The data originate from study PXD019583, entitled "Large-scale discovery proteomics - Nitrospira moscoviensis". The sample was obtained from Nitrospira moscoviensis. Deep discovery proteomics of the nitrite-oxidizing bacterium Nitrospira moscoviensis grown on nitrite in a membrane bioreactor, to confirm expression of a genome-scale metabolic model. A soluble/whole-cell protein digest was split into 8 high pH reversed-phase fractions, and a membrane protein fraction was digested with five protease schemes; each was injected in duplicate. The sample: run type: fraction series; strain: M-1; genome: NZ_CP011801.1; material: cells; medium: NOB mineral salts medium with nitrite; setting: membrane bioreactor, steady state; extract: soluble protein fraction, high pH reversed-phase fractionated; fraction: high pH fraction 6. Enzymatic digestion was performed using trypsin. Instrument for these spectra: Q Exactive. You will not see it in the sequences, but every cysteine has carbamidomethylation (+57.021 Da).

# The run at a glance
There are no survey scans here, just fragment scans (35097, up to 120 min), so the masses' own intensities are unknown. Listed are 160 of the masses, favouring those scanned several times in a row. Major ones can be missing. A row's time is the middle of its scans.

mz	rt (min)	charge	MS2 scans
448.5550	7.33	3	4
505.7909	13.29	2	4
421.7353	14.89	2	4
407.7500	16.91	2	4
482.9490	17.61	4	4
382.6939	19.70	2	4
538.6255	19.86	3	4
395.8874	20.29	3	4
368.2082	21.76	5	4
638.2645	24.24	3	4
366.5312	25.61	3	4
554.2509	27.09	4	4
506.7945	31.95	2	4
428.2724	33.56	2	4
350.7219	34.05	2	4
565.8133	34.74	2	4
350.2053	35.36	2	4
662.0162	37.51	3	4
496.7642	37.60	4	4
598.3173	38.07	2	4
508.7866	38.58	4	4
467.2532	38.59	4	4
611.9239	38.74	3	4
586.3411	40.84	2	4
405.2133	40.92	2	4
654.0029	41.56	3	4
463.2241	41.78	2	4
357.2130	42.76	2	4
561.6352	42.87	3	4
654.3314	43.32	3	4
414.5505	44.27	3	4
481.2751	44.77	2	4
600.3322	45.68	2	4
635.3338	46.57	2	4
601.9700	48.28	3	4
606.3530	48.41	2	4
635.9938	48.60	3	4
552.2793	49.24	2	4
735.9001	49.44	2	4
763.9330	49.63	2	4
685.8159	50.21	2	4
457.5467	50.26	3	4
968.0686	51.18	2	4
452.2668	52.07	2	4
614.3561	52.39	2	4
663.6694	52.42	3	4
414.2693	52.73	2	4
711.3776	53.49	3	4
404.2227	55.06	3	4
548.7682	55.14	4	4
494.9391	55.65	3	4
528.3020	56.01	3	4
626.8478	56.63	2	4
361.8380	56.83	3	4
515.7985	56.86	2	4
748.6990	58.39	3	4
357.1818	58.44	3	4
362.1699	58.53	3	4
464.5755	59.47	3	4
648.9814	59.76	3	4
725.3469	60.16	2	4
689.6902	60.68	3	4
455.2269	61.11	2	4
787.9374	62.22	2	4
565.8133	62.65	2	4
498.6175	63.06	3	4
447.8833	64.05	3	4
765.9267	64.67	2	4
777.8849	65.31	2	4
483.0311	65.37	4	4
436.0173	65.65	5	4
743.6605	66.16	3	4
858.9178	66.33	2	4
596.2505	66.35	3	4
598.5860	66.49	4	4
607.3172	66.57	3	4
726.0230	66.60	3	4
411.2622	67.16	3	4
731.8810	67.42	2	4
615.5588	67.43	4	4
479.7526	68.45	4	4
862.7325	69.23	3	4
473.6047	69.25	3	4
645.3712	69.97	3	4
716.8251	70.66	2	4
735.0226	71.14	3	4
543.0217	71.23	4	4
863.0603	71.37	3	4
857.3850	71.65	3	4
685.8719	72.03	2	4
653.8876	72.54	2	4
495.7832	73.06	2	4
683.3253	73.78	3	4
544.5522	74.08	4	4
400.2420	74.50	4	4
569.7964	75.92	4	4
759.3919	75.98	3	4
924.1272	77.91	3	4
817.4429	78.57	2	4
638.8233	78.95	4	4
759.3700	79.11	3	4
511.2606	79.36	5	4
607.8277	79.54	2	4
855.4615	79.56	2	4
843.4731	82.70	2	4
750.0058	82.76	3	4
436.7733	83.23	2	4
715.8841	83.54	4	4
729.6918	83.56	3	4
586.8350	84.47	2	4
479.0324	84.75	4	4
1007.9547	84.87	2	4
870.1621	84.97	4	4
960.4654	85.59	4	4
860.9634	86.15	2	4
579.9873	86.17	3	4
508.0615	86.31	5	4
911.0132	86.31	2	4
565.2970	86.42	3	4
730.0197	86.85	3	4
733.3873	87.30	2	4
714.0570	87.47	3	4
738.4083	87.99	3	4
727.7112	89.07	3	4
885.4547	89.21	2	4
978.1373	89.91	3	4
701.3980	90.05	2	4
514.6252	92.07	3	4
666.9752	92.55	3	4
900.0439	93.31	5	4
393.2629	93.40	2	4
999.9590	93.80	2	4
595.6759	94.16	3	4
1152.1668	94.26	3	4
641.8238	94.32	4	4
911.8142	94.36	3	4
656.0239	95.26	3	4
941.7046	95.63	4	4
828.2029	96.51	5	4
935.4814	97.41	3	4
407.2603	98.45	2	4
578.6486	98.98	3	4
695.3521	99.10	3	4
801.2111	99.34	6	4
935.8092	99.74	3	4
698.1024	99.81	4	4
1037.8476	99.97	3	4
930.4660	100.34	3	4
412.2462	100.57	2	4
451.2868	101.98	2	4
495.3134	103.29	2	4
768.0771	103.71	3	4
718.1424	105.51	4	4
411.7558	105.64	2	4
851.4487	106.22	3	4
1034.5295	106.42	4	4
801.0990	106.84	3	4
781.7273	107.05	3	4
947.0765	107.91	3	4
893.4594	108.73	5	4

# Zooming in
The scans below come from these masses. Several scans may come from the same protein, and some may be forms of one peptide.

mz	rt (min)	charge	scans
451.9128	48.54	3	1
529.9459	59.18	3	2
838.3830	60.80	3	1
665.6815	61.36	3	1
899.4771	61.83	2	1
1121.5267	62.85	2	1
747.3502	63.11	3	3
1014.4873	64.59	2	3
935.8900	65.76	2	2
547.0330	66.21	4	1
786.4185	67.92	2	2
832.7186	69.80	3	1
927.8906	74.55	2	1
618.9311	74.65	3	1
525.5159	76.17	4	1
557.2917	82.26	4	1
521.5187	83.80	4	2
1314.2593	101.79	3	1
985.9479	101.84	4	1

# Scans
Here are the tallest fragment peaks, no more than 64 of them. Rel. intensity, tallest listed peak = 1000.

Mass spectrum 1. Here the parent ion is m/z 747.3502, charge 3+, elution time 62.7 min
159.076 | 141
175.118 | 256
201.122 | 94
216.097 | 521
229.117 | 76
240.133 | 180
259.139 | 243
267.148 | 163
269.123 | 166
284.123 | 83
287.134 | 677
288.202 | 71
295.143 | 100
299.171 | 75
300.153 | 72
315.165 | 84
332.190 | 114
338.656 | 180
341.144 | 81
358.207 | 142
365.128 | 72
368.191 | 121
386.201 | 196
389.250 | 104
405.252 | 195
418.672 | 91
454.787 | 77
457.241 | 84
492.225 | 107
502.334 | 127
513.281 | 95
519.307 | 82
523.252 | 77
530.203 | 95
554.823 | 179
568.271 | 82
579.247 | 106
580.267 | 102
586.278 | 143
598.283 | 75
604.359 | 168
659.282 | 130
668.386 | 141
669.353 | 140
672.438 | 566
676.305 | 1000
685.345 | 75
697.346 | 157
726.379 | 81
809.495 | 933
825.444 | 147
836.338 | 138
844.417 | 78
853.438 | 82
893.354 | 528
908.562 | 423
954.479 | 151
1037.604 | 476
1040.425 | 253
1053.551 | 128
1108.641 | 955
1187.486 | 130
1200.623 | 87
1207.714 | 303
Peak assignments:
m/z 676.31: y6
m/z 893.35: y8
m/z 1040.43: y9
m/z 338.66: y6(2+)
m/z 697.35: b7
m/z 954.48: b10
m/z 669.35: a7
m/z 836.34: y7
m/z 659.28: y6-NH3
m/z 1187.49: y10
m/z 1053.55: b11
m/z 332.19: y3
m/z 492.23: y4
m/z 579.25: y5
m/z 530.20: int(PSCNA)
m/z 201.12: a2
m/z 418.67: y7(2+)
m/z 1200.62: b12
m/z 315.17: y3-NH3
m/z 284.12: int(PGE)
m/z 341.14: int(PGEG)
m/z 229.12: b2
m/z 365.13: int(FGC)
Best match: VEKPGEGSLGVFFGCPSCNAK (confidence 99%)
From: Light-independent protochlorophyllide reductase subunit B-like C-terminal domain-containing protein (NITMOv2_0340, A0A0K2G743)

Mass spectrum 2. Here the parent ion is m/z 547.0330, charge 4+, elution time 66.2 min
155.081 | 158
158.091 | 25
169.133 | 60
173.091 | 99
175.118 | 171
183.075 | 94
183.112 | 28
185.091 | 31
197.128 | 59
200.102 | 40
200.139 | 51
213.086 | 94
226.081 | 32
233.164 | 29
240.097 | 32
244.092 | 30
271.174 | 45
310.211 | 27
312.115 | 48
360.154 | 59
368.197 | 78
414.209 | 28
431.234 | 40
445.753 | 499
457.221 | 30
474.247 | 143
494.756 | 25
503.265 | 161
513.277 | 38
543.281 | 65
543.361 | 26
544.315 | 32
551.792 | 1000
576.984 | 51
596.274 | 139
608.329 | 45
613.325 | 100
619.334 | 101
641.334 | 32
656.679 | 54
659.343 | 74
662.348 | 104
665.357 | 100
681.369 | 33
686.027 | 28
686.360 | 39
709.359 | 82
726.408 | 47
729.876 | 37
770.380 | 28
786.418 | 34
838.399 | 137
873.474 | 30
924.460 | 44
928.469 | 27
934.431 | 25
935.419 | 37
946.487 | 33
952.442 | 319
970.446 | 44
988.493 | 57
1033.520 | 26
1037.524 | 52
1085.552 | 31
Peak assignments:
m/z 551.79: y9(2+)
m/z 445.75: y7(2+)
m/z 952.44: b8-H2O
m/z 175.12: y1
m/z 503.27: y8(2+)
m/z 474.25: y4
m/z 596.27: b5-H2O
m/z 838.40: b7-H2O
m/z 662.35: y16(3+)
m/z 619.33: y15(3+)
m/z 665.36: y11(2+)
m/z 613.33: y5-NH3
m/z 173.09: a2
m/z 183.08: b2-H2O
m/z 213.09: int(PD)
m/z 709.36: b6-H2O
m/z 368.20: y9(3+)
m/z 543.28: y9-NH3(2+)
m/z 360.15: int(PDF)
m/z 988.49: y8-NH3
m/z 312.12: b3-H2O
m/z 726.41: y6-NH3
m/z 608.33: y10(2+)
m/z 970.45: b8
m/z 686.36: y17(3+) isotope
m/z 513.28: int(RLEN)
m/z 729.88: y12(2+)
m/z 786.42: y13(2+)
m/z 226.08: int(EN-H2O)
m/z 185.09: int(PD-CO)
m/z 1085.55: y9-NH3
m/z 873.47: y7-NH3
m/z 457.22: y4-NH3
m/z 244.09: int(EN)
m/z 414.21: int(EQR)
m/z 686.03: y17(3+)
m/z 158.09: y1-NH3
m/z 494.76: y8-NH3(2+)
Best match: EAEQRLENIPDFIRPMAR (confidence 99%)
From: Light-independent protochlorophyllide reductase subunit B-like C-terminal domain-containing protein (NITMOv2_0340, A0A0K2G743)

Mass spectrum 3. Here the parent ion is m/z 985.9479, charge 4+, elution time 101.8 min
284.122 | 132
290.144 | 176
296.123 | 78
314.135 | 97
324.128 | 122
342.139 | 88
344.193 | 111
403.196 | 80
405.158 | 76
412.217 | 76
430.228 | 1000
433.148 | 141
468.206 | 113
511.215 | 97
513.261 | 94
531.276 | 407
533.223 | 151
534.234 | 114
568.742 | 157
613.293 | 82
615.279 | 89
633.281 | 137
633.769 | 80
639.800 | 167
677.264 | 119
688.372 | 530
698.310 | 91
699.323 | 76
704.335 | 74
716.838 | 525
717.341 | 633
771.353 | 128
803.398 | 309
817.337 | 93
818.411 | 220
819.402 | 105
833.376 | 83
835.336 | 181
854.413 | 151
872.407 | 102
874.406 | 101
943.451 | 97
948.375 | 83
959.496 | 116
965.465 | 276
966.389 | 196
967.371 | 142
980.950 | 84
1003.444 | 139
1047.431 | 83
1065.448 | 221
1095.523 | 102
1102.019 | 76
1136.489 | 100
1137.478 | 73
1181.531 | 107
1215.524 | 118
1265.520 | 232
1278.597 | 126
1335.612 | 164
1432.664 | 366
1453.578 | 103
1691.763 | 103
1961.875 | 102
Peak assignments:
m/z 430.23: y4
m/z 717.34: y13(2+) isotope
m/z 716.84: y13(2+)
m/z 531.28: y5
m/z 1432.66: y13
m/z 965.47: y8
m/z 1265.52: b13
m/z 1065.45: b11
m/z 818.41: y7
m/z 966.39: b10
m/z 835.34: b9
m/z 639.80: y11(2+)
m/z 1335.61: y12
m/z 433.15: b5
m/z 284.12: int(PDA)
m/z 1278.60: y11
m/z 677.26: b7
m/z 534.23: int(PFSAM)
m/z 468.21: int(PGPSE)
m/z 344.19: int(TGGK)
m/z 1181.53: y10
m/z 1453.58: b15
m/z 1691.76: y16
m/z 1136.49: b12
m/z 314.14: int(PSE)
m/z 513.26: y5-H2O
m/z 817.34: b9-H2O
m/z 615.28: int(PGPSEF)
m/z 980.95: y19(2+)
m/z 948.38: b10-H2O
m/z 1047.43: b11-H2O
m/z 403.20: int(PFSA)
m/z 296.12: int(PSE-H2O)
m/z 412.22: y4-H2O
m/z 405.16: int(CPF)
m/z 1102.02: y22(2+)
Best match: TGGGCPFSAMVAEMGLATGGKPGN[Deamidated]GTTPGPSEFTWTPDAK (confidence 80%)
From: Light-independent protochlorophyllide reductase subunit B-like C-terminal domain-containing protein (NITMOv2_0340, A0A0K2G743), if the peptide is right

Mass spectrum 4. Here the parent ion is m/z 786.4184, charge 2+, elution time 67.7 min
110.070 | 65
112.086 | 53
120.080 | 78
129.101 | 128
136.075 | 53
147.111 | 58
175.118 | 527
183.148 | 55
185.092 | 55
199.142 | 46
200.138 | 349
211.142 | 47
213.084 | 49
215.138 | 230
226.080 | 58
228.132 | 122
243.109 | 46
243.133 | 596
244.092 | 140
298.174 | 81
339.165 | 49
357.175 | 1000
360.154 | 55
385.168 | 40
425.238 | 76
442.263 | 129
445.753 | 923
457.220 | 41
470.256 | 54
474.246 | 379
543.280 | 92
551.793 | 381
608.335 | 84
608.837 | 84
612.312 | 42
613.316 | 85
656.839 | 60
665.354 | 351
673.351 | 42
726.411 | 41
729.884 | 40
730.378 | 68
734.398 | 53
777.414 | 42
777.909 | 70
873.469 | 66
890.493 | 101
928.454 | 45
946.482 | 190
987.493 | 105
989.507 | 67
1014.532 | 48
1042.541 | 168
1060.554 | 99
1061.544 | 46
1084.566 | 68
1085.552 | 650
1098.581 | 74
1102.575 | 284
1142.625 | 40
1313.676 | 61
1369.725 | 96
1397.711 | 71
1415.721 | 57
Relative to scan 2, the neutral mass is about 613.28 Da lighter. Shared peaks include scan 2's y1, y4, y7(2+), y9(2+), y10(2+), y11(2+) and y12(2+). Shifted by that mass: that scan's b8 to 357.18 (b3 here).
Peak assignments:
m/z 357.18: b3
m/z 445.75: y7(2+)
m/z 1085.55: y9-NH3
m/z 243.13: b2
m/z 175.12: y1
m/z 551.79: y9(2+)
m/z 474.25: y4
m/z 665.35: y11(2+)
m/z 200.14: int(NI-CO)
m/z 1102.58: y9
m/z 215.14: a2
m/z 244.09: int(EN)
m/z 442.26: a4
m/z 228.13: int(NI)
m/z 890.49: y7
m/z 1369.73: a12
m/z 543.28: y9-NH3(2+)
m/z 613.32: y5-NH3
m/z 608.84: y10(2+) isotope
m/z 608.34: y10(2+)
m/z 120.08: imm F
m/z 1098.58: b9
m/z 1397.71: b12
m/z 777.91: prec-NH3(2+)
m/z 1084.57: y9-H2O
m/z 873.47: y7-NH3
m/z 656.84: y11-NH3(2+)
m/z 226.08: int(EN-H2O)
m/z 183.15: int(IP-CO)
m/z 360.15: int(PDF)
m/z 185.09: int(PD-CO)
m/z 470.26: b4
m/z 112.09: imm R-NH3
m/z 339.17: b3-H2O
m/z 213.08: int(PD)
m/z 211.14: int(IP)
m/z 777.41: prec-H2O(2+)
m/z 457.22: y4-NH3
m/z 726.41: y6-NH3
m/z 729.88: y12(2+)
Best match: LENIPDFIRPMAR (confidence 99%)
From: Light-independent protochlorophyllide reductase subunit B-like C-terminal domain-containing protein (NITMOv2_0340, A0A0K2G743)

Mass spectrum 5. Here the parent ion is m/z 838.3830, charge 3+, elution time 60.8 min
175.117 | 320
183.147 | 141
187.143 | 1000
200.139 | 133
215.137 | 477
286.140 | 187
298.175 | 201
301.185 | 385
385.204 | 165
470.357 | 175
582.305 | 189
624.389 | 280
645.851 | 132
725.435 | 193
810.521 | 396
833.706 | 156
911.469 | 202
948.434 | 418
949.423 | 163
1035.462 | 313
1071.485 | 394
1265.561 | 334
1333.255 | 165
Peak assignments:
m/z 187.14: a2
m/z 215.14: b2
m/z 948.43: y8
m/z 175.12: y1
m/z 1035.46: y9
m/z 298.18: b3-H2O
Best match: TITLQVM[Oxidation]DDSKNDSPNGMTWSR via the M+1 peak (confidence 60%)
From: Light-independent protochlorophyllide reductase subunit B-like C-terminal domain-containing protein (NITMOv2_0340, A0A0K2G743), if the peptide is right

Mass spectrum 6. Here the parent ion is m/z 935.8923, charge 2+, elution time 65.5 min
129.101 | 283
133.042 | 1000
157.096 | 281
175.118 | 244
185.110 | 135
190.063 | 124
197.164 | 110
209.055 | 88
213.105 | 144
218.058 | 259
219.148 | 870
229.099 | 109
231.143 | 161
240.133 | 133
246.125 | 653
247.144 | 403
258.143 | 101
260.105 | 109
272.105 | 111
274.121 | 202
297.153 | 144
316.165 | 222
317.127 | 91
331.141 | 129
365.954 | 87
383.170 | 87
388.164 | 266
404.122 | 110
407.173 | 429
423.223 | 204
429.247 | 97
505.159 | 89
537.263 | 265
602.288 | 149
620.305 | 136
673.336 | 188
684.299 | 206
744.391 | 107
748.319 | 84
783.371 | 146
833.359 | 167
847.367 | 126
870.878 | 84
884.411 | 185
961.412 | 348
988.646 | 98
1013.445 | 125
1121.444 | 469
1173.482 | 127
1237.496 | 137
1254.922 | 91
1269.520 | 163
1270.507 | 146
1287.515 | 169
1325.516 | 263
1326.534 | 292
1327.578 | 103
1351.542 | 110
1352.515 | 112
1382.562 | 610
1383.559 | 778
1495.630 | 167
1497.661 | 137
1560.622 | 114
Peak assignments:
m/z 133.04: imm C(cam)
m/z 219.15: a2
m/z 407.17: b3
m/z 247.14: b2
m/z 129.10: y1-H2O
m/z 388.16: int(CLN)
m/z 537.26: y4
m/z 684.30: y5
m/z 423.22: y3
m/z 884.41: y7-CH4SO
m/z 783.37: y6-CH4SO
m/z 1237.50: y9
m/z 620.31: y5-CH4SO
m/z 1173.48: y9-CH4SO
m/z 847.37: y6
m/z 404.12: int(NCE)
m/z 1351.54: y10
m/z 258.14: y2-H2O
Best match: FVCLNCETYM[Oxidation]NFEK (confidence 99%)
From: Light-independent protochlorophyllide reductase subunit B-like C-terminal domain-containing protein (NITMOv2_0340, A0A0K2G743)
Likely interfering peptide: GVGCLGGFCGACATYYR [z=2] - b2 157.10, y1 175.12, y6 833.36, y8 961.41, y9 1121.44, y12 1382.56

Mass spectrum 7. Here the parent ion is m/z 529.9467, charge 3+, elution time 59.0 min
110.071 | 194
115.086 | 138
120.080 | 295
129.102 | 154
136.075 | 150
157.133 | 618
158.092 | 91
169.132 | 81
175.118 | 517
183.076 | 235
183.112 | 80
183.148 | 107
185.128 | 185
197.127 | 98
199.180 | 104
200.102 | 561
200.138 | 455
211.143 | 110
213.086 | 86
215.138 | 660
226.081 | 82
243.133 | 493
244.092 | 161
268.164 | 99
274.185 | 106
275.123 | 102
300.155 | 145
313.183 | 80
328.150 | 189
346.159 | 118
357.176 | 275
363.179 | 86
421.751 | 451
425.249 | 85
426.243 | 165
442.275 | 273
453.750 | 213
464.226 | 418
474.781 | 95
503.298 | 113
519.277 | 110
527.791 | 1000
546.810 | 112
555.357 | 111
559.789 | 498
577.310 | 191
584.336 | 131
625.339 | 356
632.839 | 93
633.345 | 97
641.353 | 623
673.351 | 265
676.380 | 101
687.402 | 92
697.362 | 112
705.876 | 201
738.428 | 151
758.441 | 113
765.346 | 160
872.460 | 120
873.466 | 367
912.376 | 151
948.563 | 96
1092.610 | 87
Compared with scan 4, this peptide measures about 16.00 Da heavier. Recurring here: scan 4's b2, b3 and y1. Moved by the same mass, divided by the ion's charge: scan 4's y7(2+) to 453.75, y9(2+) to 559.79, y11(2+) to 673.35.
Peak assignments:
m/z 527.79: y9-CH4SO(2+)
m/z 215.14: a2
m/z 641.35: y11-CH4SO(2+)
m/z 175.12: y1
m/z 559.79: y9(2+)
m/z 243.13: b2
m/z 421.75: y7-CH4SO(2+)
m/z 120.08: imm F
m/z 357.18: b3
m/z 673.35: y11(2+)
m/z 453.75: y7(2+)
m/z 426.24: y4-CH4SO
m/z 158.09: y1-NH3
Best match: LENIPDFIRPM[Oxidation]AR (confidence 90%)
From: Light-independent protochlorophyllide reductase subunit B-like C-terminal domain-containing protein (NITMOv2_0340, A0A0K2G743)
Likely interfering peptide: AIDAMIPIGR [z=2] - b2 185.13, b3 300.16, y4 442.28, y5 555.36, y8 872.46

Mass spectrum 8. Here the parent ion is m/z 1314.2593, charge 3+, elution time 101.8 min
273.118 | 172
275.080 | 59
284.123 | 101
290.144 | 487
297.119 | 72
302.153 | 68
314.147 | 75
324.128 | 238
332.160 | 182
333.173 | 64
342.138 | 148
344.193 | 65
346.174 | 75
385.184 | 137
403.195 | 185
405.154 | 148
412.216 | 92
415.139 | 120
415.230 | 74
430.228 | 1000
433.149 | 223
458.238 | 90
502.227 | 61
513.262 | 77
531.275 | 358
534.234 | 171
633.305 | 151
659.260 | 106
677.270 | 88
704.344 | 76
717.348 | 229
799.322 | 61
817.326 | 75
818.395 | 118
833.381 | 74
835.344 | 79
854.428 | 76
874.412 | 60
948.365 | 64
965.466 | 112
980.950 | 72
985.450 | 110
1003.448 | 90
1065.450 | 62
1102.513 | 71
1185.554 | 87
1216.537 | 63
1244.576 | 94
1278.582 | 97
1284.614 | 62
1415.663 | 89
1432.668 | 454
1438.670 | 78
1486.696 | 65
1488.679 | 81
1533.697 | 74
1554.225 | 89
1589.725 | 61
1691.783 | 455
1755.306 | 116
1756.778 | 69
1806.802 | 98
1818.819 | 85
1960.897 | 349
Peak assignments:
m/z 430.23: y4
m/z 1691.78: y16
m/z 1432.67: y13
m/z 531.28: y5
m/z 1960.90: y19
m/z 717.35: y6
m/z 433.15: b5
m/z 403.20: int(PFSA)
m/z 332.16: int(PFS)
m/z 273.12: b4
m/z 534.23: int(PFSAM)
m/z 633.31: int(PFSAMV)
m/z 405.15: a5
m/z 385.18: int(WTP)
m/z 415.14: b5-H2O
m/z 818.40: y7
m/z 965.47: y8
m/z 659.26: b7-H2O
m/z 284.12: int(PDA)
m/z 1806.80: y17
m/z 1278.58: y11
m/z 412.22: y4-H2O
m/z 1415.66: y13-NH3
m/z 677.27: b7
m/z 1488.68: b32(2+)
m/z 835.34: b9
m/z 1438.67: y29(2+)
m/z 513.26: y5-H2O
m/z 314.15: int(PFS-H2O)
m/z 817.33: b9-H2O
m/z 1533.70: y14
m/z 980.95: y19(2+)
m/z 302.15: int(AMV)
m/z 344.19: int(TGGK)
m/z 948.37: b10-H2O
m/z 333.17: y3
m/z 1065.45: b11
m/z 275.08: int(GGC)
Best match: TGGGCPFSAMVAEMGLATGGKPGN[Deamidated]GTTPGPSEFTWTPDAK (confidence 85%)
From: Light-independent protochlorophyllide reductase subunit B-like C-terminal domain-containing protein (NITMOv2_0340, A0A0K2G743)

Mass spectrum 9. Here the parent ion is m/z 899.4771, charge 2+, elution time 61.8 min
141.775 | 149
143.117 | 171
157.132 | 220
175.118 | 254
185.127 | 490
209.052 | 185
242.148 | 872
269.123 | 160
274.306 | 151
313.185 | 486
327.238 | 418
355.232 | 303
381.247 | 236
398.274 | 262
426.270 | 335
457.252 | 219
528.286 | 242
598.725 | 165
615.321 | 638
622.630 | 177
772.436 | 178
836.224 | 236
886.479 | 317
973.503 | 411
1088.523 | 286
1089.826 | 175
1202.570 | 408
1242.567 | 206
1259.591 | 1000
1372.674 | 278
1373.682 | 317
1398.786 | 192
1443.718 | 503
Peak assignments:
m/z 1259.59: y13
m/z 242.15: b3
m/z 615.32: y6
m/z 1443.72: y15
m/z 185.13: b2
m/z 327.24: a4
m/z 973.50: y10
m/z 1202.57: y12
m/z 426.27: b5
m/z 886.48: y9
m/z 1373.68: y14 isotope
m/z 355.23: b4
m/z 1088.52: y11
m/z 1372.67: y14
m/z 398.27: a5
m/z 175.12: y1
m/z 528.29: y5
m/z 157.13: a2
m/z 457.25: y4
m/z 1242.57: y13-NH3
Best match: ALGIALGNDSGTLSAGPQR (confidence 99%)
From: Oxygen sensor histidine kinase NreB (NITMOv2_2759, A0A0K2GE79)

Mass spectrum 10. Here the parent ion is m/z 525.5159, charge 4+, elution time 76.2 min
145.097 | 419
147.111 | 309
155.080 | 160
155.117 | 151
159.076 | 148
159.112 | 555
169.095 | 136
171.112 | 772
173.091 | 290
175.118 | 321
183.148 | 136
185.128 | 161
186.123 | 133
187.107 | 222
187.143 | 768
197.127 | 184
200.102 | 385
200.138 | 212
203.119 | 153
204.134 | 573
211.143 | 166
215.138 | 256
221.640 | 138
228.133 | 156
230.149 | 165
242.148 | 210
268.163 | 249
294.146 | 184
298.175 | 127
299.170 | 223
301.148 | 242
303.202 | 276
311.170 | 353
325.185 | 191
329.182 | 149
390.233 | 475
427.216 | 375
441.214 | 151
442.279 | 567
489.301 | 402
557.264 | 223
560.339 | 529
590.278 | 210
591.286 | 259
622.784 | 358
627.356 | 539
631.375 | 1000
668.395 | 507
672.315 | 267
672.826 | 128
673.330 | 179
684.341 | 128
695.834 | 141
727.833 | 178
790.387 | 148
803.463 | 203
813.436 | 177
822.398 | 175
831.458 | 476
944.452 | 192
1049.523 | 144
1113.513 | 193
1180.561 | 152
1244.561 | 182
Peak assignments:
m/z 171.11: b2
m/z 622.78: y10(2+)
m/z 147.11: y1
m/z 672.32: y11(2+)
m/z 557.26: y9(2+)
m/z 242.15: b3
m/z 1113.51: y9
m/z 325.19: b4-H2O
m/z 294.15: y2
m/z 1244.56: y10
m/z 727.83: y12-NH3(2+)
m/z 822.40: y14(2+)
m/z 230.15: y2-CH4SO
m/z 1180.56: y10-CH4SO
m/z 441.21: y3
m/z 790.39: y14-CH4SO(2+)
m/z 1049.52: y9-CH4SO
m/z 684.34: y5
Best match: GLATITAQVMDDAKDKFM[Oxidation]K (confidence 99%)
From: Light-independent protochlorophyllide reductase subunit B-like C-terminal domain-containing protein (NITMOv2_0340, A0A0K2G743)

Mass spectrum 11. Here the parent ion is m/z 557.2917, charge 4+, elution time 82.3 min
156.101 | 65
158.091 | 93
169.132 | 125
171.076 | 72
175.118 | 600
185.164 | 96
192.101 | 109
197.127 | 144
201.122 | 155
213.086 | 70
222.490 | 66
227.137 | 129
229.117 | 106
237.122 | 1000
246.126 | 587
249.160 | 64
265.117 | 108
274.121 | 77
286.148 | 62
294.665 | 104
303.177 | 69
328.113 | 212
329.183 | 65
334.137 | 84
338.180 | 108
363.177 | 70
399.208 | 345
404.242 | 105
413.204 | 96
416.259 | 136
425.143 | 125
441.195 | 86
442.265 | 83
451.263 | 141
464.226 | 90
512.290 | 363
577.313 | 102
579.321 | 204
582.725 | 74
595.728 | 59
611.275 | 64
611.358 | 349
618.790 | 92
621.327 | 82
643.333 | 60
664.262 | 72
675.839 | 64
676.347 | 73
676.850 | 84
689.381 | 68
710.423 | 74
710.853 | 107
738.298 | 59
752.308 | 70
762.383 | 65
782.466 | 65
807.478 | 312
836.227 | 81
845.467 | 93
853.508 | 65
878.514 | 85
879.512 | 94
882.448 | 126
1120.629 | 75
Peak assignments:
m/z 237.12: a2
m/z 175.12: y1
m/z 246.13: int(CL-CO)
m/z 512.29: y4
m/z 611.36: y5
m/z 399.21: y3
m/z 807.48: y7
m/z 328.11: int(PDD)
m/z 201.12: int(LS)
m/z 197.13: int(PV)
m/z 425.14: b3
m/z 169.13: int(PV-CO)
m/z 265.12: b2
m/z 338.18: int(LSH)
m/z 229.12: int(DI)
m/z 404.24: y7(2+)
m/z 879.51: y8 isotope
m/z 158.09: y1-NH3
m/z 441.20: int(LPDD)
m/z 878.51: y8
m/z 442.27: int(KELA)
m/z 274.12: int(CL)
m/z 1120.63: y10
m/z 710.42: y6
m/z 213.09: int(PD)
Best match: TYCLPDDIKELAPVVLSHR (confidence 99%)
From: AAA+ ATPase domain-containing protein (NITMOv2_0260, A0A0K2G752)

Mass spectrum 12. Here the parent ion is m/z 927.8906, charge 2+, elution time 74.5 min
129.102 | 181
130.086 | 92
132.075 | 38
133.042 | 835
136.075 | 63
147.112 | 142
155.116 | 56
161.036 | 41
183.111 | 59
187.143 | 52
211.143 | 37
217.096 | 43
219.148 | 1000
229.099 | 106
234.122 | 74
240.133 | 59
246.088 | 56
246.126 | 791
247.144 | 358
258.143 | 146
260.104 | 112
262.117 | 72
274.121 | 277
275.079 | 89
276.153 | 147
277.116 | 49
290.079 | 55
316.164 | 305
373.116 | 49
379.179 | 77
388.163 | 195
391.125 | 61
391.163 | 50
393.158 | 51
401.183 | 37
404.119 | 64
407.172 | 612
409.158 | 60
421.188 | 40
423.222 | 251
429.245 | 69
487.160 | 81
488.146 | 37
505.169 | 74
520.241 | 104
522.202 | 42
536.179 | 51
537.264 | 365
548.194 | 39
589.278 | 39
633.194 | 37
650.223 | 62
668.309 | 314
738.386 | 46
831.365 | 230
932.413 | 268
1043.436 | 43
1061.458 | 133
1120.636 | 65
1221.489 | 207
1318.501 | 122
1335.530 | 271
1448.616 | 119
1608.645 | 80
Against scan 6, this peptide measures about 16.00 Da lighter. Shared peaks include scan 6's b2, b3, y3 and y4. Shifted by that mass: scan 6's y5 to 668.31, y6 to 831.37, y9 to 1221.49, y10 to 1335.53.
Peak assignments:
m/z 219.15: a2
m/z 133.04: imm C(cam)
m/z 246.13: int(CL-CO)
m/z 407.17: b3
m/z 537.26: y4
m/z 247.14: b2
m/z 668.31: y5
m/z 274.12: int(CL)
m/z 1335.53: y10
m/z 932.41: y7
m/z 423.22: y3
m/z 831.37: y6
m/z 1221.49: y9
m/z 388.16: int(CLN)
m/z 129.10: y1-H2O
m/z 276.15: y2
m/z 258.14: y2-H2O
m/z 147.11: y1
m/z 1061.46: y8
m/z 1448.62: y11
m/z 260.10: int(VC)
m/z 520.24: y4-NH3
m/z 130.09: y1-NH3
m/z 275.08: int(NC)
m/z 1608.65: y12
m/z 379.18: a3
m/z 234.12: int(NF-CO)
m/z 505.17: int(NCET)
m/z 262.12: int(NF)
m/z 404.12: int(NCE)
m/z 136.08: imm Y
m/z 391.13: int(CET)
m/z 246.09: int(MN)
m/z 290.08: int(CE)
m/z 393.16: int(MNF)
m/z 391.16: int(NFE)
m/z 373.12: int(CET-H2O)
m/z 277.12: int(FE)
m/z 1043.44: y8-H2O
m/z 522.20: int(MNFE)
m/z 548.19: int(CLNC)
Best match: FVCLNCETYMNFEK (confidence 99%)
From: Light-independent protochlorophyllide reductase subunit B-like C-terminal domain-containing protein (NITMOv2_0340, A0A0K2G743)

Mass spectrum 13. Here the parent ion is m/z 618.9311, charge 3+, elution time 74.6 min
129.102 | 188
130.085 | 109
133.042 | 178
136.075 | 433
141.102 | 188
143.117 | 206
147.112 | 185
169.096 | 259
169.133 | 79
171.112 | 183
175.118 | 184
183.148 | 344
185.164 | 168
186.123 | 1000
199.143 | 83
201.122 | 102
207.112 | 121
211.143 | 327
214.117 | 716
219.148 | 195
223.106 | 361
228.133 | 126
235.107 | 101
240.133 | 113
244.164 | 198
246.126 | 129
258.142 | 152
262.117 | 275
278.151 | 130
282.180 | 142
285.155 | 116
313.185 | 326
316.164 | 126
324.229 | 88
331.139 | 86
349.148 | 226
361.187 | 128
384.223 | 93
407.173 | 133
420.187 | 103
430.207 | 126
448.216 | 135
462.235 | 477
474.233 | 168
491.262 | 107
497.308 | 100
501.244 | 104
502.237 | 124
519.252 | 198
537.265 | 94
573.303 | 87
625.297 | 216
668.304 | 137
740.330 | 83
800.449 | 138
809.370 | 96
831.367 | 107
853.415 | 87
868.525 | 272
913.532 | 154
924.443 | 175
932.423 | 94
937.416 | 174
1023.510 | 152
The same neutral mass as scan 12, at another charge and at about the same time. Recurring here: that scan's b3, y1, y4, y5, y6 and y7.
Peak assignments:
m/z 136.08: imm Y
m/z 519.25: y4-H2O
m/z 219.15: a2
m/z 129.10: y1-H2O
m/z 147.11: y1
m/z 133.04: imm C(cam)
m/z 258.14: y2-H2O
m/z 668.30: y5
m/z 407.17: b3
m/z 130.09: y1-NH3
m/z 831.37: y6
m/z 537.27: y4
m/z 932.42: y7
Best match: FVCLNCETYMNFEK (confidence 90%)
From: Light-independent protochlorophyllide reductase subunit B-like C-terminal domain-containing protein (NITMOv2_0340, A0A0K2G743)

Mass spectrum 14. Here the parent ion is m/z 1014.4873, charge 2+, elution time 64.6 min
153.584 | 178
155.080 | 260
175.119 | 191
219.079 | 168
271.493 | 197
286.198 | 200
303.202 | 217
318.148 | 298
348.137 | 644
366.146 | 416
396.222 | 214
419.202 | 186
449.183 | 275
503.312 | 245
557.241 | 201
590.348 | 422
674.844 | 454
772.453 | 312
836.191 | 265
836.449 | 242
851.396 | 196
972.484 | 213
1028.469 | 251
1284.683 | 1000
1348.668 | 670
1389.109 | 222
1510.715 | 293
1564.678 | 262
Peak assignments:
m/z 1348.67: y13
m/z 348.14: b3-H2O
m/z 674.84: y13(2+)
m/z 590.35: y6
m/z 366.15: b3
m/z 772.45: y8-CH4SO
m/z 318.15: int(SMV)
m/z 503.31: y5
m/z 836.45: y8
m/z 303.20: y3
Best match: FSMVTNPGETQM[Oxidation]VSSLGVK (confidence 90%)
From: Light-independent protochlorophyllide reductase subunit B-like C-terminal domain-containing protein (NITMOv2_0340, A0A0K2G743)

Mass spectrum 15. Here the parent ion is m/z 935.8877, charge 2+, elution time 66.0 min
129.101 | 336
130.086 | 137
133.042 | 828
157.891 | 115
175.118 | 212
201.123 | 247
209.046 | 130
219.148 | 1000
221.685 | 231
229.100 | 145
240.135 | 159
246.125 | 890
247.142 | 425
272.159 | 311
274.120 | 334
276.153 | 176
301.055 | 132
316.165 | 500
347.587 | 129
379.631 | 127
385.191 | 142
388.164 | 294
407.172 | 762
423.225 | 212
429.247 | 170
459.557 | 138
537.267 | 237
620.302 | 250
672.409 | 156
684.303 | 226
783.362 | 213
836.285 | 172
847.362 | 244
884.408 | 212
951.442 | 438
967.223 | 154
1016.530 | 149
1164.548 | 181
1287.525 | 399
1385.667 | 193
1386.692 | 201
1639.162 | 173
The same precursor as scan 6 and at about the same time. The peaks in common include scan 6's b2, b3, y3, y4, y5 and y6.
Peak assignments:
m/z 219.15: a2
m/z 133.04: imm C(cam)
m/z 407.17: b3
m/z 247.14: b2
m/z 1287.53: y10-CH4SO
m/z 129.10: y1-H2O
m/z 388.16: int(CLN)
m/z 620.30: y5-CH4SO
m/z 847.36: y6
m/z 537.27: y4
m/z 684.30: y5
m/z 783.36: y6-CH4SO
m/z 423.23: y3
m/z 884.41: y7-CH4SO
m/z 276.15: y2
m/z 130.09: y1-NH3
Best match: FVCLNCETYM[Oxidation]NFEK (confidence 99%)
From: Light-independent protochlorophyllide reductase subunit B-like C-terminal domain-containing protein (NITMOv2_0340, A0A0K2G743)

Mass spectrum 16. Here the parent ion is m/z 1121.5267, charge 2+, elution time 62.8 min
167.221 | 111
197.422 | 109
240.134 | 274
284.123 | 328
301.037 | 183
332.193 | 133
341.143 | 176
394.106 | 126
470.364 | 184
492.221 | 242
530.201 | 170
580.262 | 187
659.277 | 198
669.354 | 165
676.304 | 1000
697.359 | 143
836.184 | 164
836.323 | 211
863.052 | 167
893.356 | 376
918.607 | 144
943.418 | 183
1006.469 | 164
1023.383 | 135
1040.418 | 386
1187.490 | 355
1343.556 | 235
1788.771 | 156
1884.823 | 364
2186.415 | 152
Peak assignments:
m/z 676.30: y6
m/z 1040.42: y9
m/z 893.36: y8
m/z 1187.49: y10
m/z 284.12: int(PGE)
m/z 492.22: y4
m/z 659.28: y6-NH3
m/z 341.14: int(PGEG)
m/z 530.20: int(PSCNA)
m/z 1006.47: y19(2+)
m/z 332.19: y3
Best match: VEKPGEGSLGVFFGCPSCNAK via the M+2 peak (confidence 90%)
From: Light-independent protochlorophyllide reductase subunit B-like C-terminal domain-containing protein (NITMOv2_0340, A0A0K2G743)

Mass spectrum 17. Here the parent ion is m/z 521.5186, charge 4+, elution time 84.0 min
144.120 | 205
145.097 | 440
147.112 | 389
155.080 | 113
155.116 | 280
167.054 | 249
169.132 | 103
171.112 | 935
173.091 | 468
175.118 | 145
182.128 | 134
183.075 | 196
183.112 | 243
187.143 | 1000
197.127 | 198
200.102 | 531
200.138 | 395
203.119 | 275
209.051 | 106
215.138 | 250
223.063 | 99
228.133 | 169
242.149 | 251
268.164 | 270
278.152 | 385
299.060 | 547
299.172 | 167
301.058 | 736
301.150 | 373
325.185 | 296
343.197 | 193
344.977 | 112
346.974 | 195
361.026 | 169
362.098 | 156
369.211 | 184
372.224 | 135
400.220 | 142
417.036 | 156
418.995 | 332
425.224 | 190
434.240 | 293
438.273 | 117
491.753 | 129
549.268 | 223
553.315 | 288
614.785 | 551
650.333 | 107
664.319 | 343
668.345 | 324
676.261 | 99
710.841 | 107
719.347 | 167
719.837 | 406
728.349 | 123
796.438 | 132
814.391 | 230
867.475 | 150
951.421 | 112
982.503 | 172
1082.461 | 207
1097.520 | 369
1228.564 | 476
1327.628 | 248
Compared with scan 10, the neutral mass is about 15.99 Da lighter. The peaks in common include that scan's b2, b3 and y1. Shifted by that mass, divided by the ion's charge: that scan's y2 to 278.15, y3 to 425.22, y5 to 668.35, y9 to 1097.52, y9(2+) to 549.27.
Peak assignments:
m/z 187.14: int(TI-CO)
m/z 171.11: b2
m/z 614.79: y10(2+)
m/z 200.10: int(AQ)
m/z 1228.56: y10
m/z 173.09: int(AT)
m/z 145.10: int(AT-CO)
m/z 719.84: y12-NH3(2+)
m/z 200.14: int(AK)
m/z 147.11: y1
m/z 278.15: y2
m/z 301.15: int(TAQ)
m/z 1097.52: y9
m/z 664.32: y11(2+)
m/z 668.35: y5
m/z 325.19: b4-H2O
m/z 434.24: y7(2+)
m/z 553.32: y4
m/z 242.15: b3
m/z 215.14: int(TI)
m/z 1327.63: y11
m/z 814.39: y14(2+)
m/z 549.27: y9(2+)
m/z 197.13: int(TI-H2O)
m/z 343.20: b4
m/z 425.22: y3
m/z 982.50: y8
m/z 228.13: int(QV)
m/z 299.17: int(AQV)
m/z 719.35: y12-H2O(2+)
m/z 362.10: int(MDD)
m/z 867.48: y7
m/z 400.22: int(TAQV)
m/z 372.22: int(KDK)
m/z 796.44: y6
m/z 491.75: y8(2+)
m/z 728.35: y12(2+)
m/z 438.27: b5-H2O
m/z 155.08: int(AT-H2O)
m/z 650.33: y5-H2O
Best match: GLATITAQVMDDAKDKFMK (confidence 99%)
From: Light-independent protochlorophyllide reductase subunit B-like C-terminal domain-containing protein (NITMOv2_0340, A0A0K2G743)

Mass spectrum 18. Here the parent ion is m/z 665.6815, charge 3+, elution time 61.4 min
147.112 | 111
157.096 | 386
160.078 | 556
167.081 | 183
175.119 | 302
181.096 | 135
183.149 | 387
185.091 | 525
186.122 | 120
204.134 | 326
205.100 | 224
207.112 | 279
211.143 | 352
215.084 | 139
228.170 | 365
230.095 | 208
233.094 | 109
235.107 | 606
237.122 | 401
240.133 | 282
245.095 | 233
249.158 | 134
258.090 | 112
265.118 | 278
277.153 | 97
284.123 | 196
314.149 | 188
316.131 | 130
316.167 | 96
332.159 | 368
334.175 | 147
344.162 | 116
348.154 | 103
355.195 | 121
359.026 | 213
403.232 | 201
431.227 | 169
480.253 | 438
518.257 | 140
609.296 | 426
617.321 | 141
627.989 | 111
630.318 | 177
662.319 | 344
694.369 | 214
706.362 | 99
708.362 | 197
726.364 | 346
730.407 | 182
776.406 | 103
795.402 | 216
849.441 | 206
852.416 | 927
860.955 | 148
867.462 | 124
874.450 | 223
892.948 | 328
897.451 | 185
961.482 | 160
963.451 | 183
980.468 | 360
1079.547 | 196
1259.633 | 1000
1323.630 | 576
Peak assignments:
m/z 1259.63: y12-CH4SO
m/z 852.42: y8
m/z 1323.63: y12
m/z 480.25: y4
m/z 609.30: y5
m/z 183.15: a2
m/z 332.16: int(PSF)
m/z 980.47: y9
m/z 211.14: b2
m/z 726.36: y13(2+)
m/z 662.32: y12(2+)
m/z 892.95: y16(2+)
m/z 175.12: y1
m/z 795.40: y7
m/z 694.37: y13-CH4SO(2+)
m/z 849.44: y15(2+)
m/z 708.36: y6
m/z 1079.55: y10
m/z 314.15: int(PSF-H2O)
m/z 963.45: y9-NH3
m/z 630.32: y12-CH4SO(2+)
m/z 431.23: int(PSFV)
m/z 860.96: y16-CH4SO(2+)
m/z 334.18: int(SFV)
m/z 344.16: int(PM[Oxidation]V)
m/z 627.99: y17(3+)
Best match: LPSFVKPM[Oxidation]VQGSVEAYAR (confidence 99%)
From: Light-independent protochlorophyllide reductase subunit B-like C-terminal domain-containing protein (NITMOv2_0340, A0A0K2G743)
Likely interfering peptide: MTTYLEKPADVKETWHLVNAEGK [z=4] - y1 147.11, y2 204.13, b2 233.09, y5 518.26, y6 617.32, y7 730.41, y8 867.46

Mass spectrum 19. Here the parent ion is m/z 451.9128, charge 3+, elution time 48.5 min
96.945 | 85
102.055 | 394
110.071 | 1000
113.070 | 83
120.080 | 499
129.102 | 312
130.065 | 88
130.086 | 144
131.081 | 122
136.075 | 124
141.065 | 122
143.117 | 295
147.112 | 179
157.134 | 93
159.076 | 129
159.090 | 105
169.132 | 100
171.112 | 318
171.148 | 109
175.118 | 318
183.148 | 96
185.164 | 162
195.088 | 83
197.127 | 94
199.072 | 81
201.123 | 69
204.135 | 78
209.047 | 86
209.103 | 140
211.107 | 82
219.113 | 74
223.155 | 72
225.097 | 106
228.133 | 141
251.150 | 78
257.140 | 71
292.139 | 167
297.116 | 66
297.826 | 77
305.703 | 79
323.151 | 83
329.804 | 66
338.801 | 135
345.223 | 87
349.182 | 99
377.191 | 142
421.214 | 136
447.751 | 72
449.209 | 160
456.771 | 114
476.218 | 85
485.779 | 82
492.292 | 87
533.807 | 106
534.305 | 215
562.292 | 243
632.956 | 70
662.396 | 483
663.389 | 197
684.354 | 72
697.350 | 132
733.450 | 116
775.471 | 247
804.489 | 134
Peak assignments:
m/z 110.07: imm H
m/z 120.08: imm F
m/z 662.40: y6
m/z 102.06: imm E
m/z 175.12: y1
m/z 775.47: y7
m/z 292.14: int(PGH)
m/z 159.08: b2
m/z 141.07: b2-H2O
m/z 131.08: a2
m/z 456.77: y8(2+)
m/z 533.81: y10(2+)
m/z 492.29: y4
m/z 345.22: y3
Best match: ASEPGHLGLFAVR (confidence 99%)
From: Oxygen sensor histidine kinase NreB (NITMOv2_2759, A0A0K2GE79)

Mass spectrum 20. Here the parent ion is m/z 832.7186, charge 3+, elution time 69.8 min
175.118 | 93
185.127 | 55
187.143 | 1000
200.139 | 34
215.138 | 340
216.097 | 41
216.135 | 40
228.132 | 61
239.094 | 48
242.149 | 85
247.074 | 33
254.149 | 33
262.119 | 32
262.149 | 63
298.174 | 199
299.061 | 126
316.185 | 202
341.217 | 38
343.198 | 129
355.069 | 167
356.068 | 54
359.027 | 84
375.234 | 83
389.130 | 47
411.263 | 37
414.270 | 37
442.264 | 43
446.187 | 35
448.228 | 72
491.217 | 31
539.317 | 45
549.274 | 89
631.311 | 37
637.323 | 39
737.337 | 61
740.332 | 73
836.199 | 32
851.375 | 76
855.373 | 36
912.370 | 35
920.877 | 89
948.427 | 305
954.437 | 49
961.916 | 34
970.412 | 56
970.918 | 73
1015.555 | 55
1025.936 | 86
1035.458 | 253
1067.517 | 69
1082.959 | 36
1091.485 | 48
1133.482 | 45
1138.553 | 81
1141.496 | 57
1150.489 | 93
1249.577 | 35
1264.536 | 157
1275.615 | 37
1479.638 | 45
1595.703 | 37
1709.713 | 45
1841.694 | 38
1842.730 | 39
Peak assignments:
m/z 187.14: a2
m/z 215.14: b2
m/z 948.43: y8
m/z 1035.46: y9
m/z 316.19: b3
m/z 298.17: b3-H2O
m/z 1264.54: y11
m/z 343.20: int(TLQ)
m/z 175.12: y1
m/z 1150.49: y10
m/z 920.88: y16(2+)
m/z 549.27: y4
m/z 1025.94: y18-NH3(2+)
m/z 242.15: int(LQ)
m/z 851.38: y7
m/z 970.92: y17(2+) isotope
m/z 740.33: y13(2+)
m/z 448.23: y3
m/z 262.15: y2
m/z 228.13: int(QV)
m/z 737.34: y6
m/z 1141.50: y20(2+)
m/z 970.41: y17(2+)
m/z 1479.64: y13
m/z 1709.71: y15
m/z 539.32: b5-H2O
m/z 442.26: int(TLQV)
m/z 216.14: int(SK)
m/z 341.22: int(LQV)
m/z 411.26: b4-H2O
m/z 912.37: y16-NH3(2+)
m/z 446.19: int(DDSK)
m/z 200.14: int(QV-CO)
m/z 247.07: int(MD)
Best match: TITLQVMDDSKNDSPNGMTWSR (confidence 99%)
From: Light-independent protochlorophyllide reductase subunit B-like C-terminal domain-containing protein (NITMOv2_0340, A0A0K2G743)

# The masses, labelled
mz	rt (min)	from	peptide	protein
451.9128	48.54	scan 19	ASEPGHLGLFAVR	Oxygen sensor histidine kinase NreB (A0A0K2GE79)
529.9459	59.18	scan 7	LENIPDFIRPM[Oxidation]AR	Light-independent protochlorophyllide reductase subunit B-like C-terminal domain-containing protein (A0A0K2G743)
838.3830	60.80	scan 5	TITLQVM[Oxidation]DDSKNDSPNGMTWSR via the M+1 peak (uncertain)	Light-independent protochlorophyllide reductase subunit B-like C-terminal domain-containing protein (A0A0K2G743), if the peptide is right
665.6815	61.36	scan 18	LPSFVKPM[Oxidation]VQGSVEAYAR	Light-independent protochlorophyllide reductase subunit B-like C-terminal domain-containing protein (A0A0K2G743)
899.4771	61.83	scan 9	ALGIALGNDSGTLSAGPQR	Oxygen sensor histidine kinase NreB (A0A0K2GE79)
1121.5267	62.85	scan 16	VEKPGEGSLGVFFGCPSCNAK via the M+2 peak	Light-independent protochlorophyllide reductase subunit B-like C-terminal domain-containing protein (A0A0K2G743)
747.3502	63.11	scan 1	VEKPGEGSLGVFFGCPSCNAK	Light-independent protochlorophyllide reductase subunit B-like C-terminal domain-containing protein (A0A0K2G743)
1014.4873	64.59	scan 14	FSMVTNPGETQM[Oxidation]VSSLGVK	Light-independent protochlorophyllide reductase subunit B-like C-terminal domain-containing protein (A0A0K2G743)
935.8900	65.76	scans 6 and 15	FVCLNCETYM[Oxidation]NFEK	Light-independent protochlorophyllide reductase subunit B-like C-terminal domain-containing protein (A0A0K2G743)
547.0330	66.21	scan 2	EAEQRLENIPDFIRPMAR	Light-independent protochlorophyllide reductase subunit B-like C-terminal domain-containing protein (A0A0K2G743)
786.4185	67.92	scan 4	LENIPDFIRPMAR	Light-independent protochlorophyllide reductase subunit B-like C-terminal domain-containing protein (A0A0K2G743)
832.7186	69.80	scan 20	TITLQVMDDSKNDSPNGMTWSR	Light-independent protochlorophyllide reductase subunit B-like C-terminal domain-containing protein (A0A0K2G743)
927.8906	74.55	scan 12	FVCLNCETYMNFEK	Light-independent protochlorophyllide reductase subunit B-like C-terminal domain-containing protein (A0A0K2G743)
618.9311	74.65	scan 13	FVCLNCETYMNFEK	Light-independent protochlorophyllide reductase subunit B-like C-terminal domain-containing protein (A0A0K2G743)
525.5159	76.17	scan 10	GLATITAQVMDDAKDKFM[Oxidation]K	Light-independent protochlorophyllide reductase subunit B-like C-terminal domain-containing protein (A0A0K2G743)
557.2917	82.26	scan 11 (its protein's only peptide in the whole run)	TYCLPDDIKELAPVVLSHR	AAA+ ATPase domain-containing protein (A0A0K2G752) (rests on one peptide)
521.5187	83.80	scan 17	GLATITAQVMDDAKDKFMK	Light-independent protochlorophyllide reductase subunit B-like C-terminal domain-containing protein (A0A0K2G743)
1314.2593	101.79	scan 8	TGGGCPFSAMVAEMGLATGGKPGN[Deamidated]GTTPGPSEFTWTPDAK	Light-independent protochlorophyllide reductase subunit B-like C-terminal domain-containing protein (A0A0K2G743)
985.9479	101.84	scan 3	TGGGCPFSAMVAEMGLATGGKPGN[Deamidated]GTTPGPSEFTWTPDAK (uncertain)	Light-independent protochlorophyllide reductase subunit B-like C-terminal domain-containing protein (A0A0K2G743), if the peptide is right

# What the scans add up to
- Scans 1, 2, 4, 6, 7, 8, 10, 12, 13, 14, 15, 16, 17, 18 and 20: 9 peptides of Light-independent protochlorophyllide reductase subunit B-like C-terminal domain-containing protein (NITMOv2_0340, A0A0K2G743). These scans cover residues 3-56, 112-151, 157-174, 180-219 and 230-248 of its 250 residues. Scans 3 and 5 may belong here too.
- Scans 9 and 19: 2 peptides of Oxygen sensor histidine kinase NreB (NITMOv2_2759, A0A0K2GE79). These scans cover residues 724-736 and 774-792 of its 922 residues.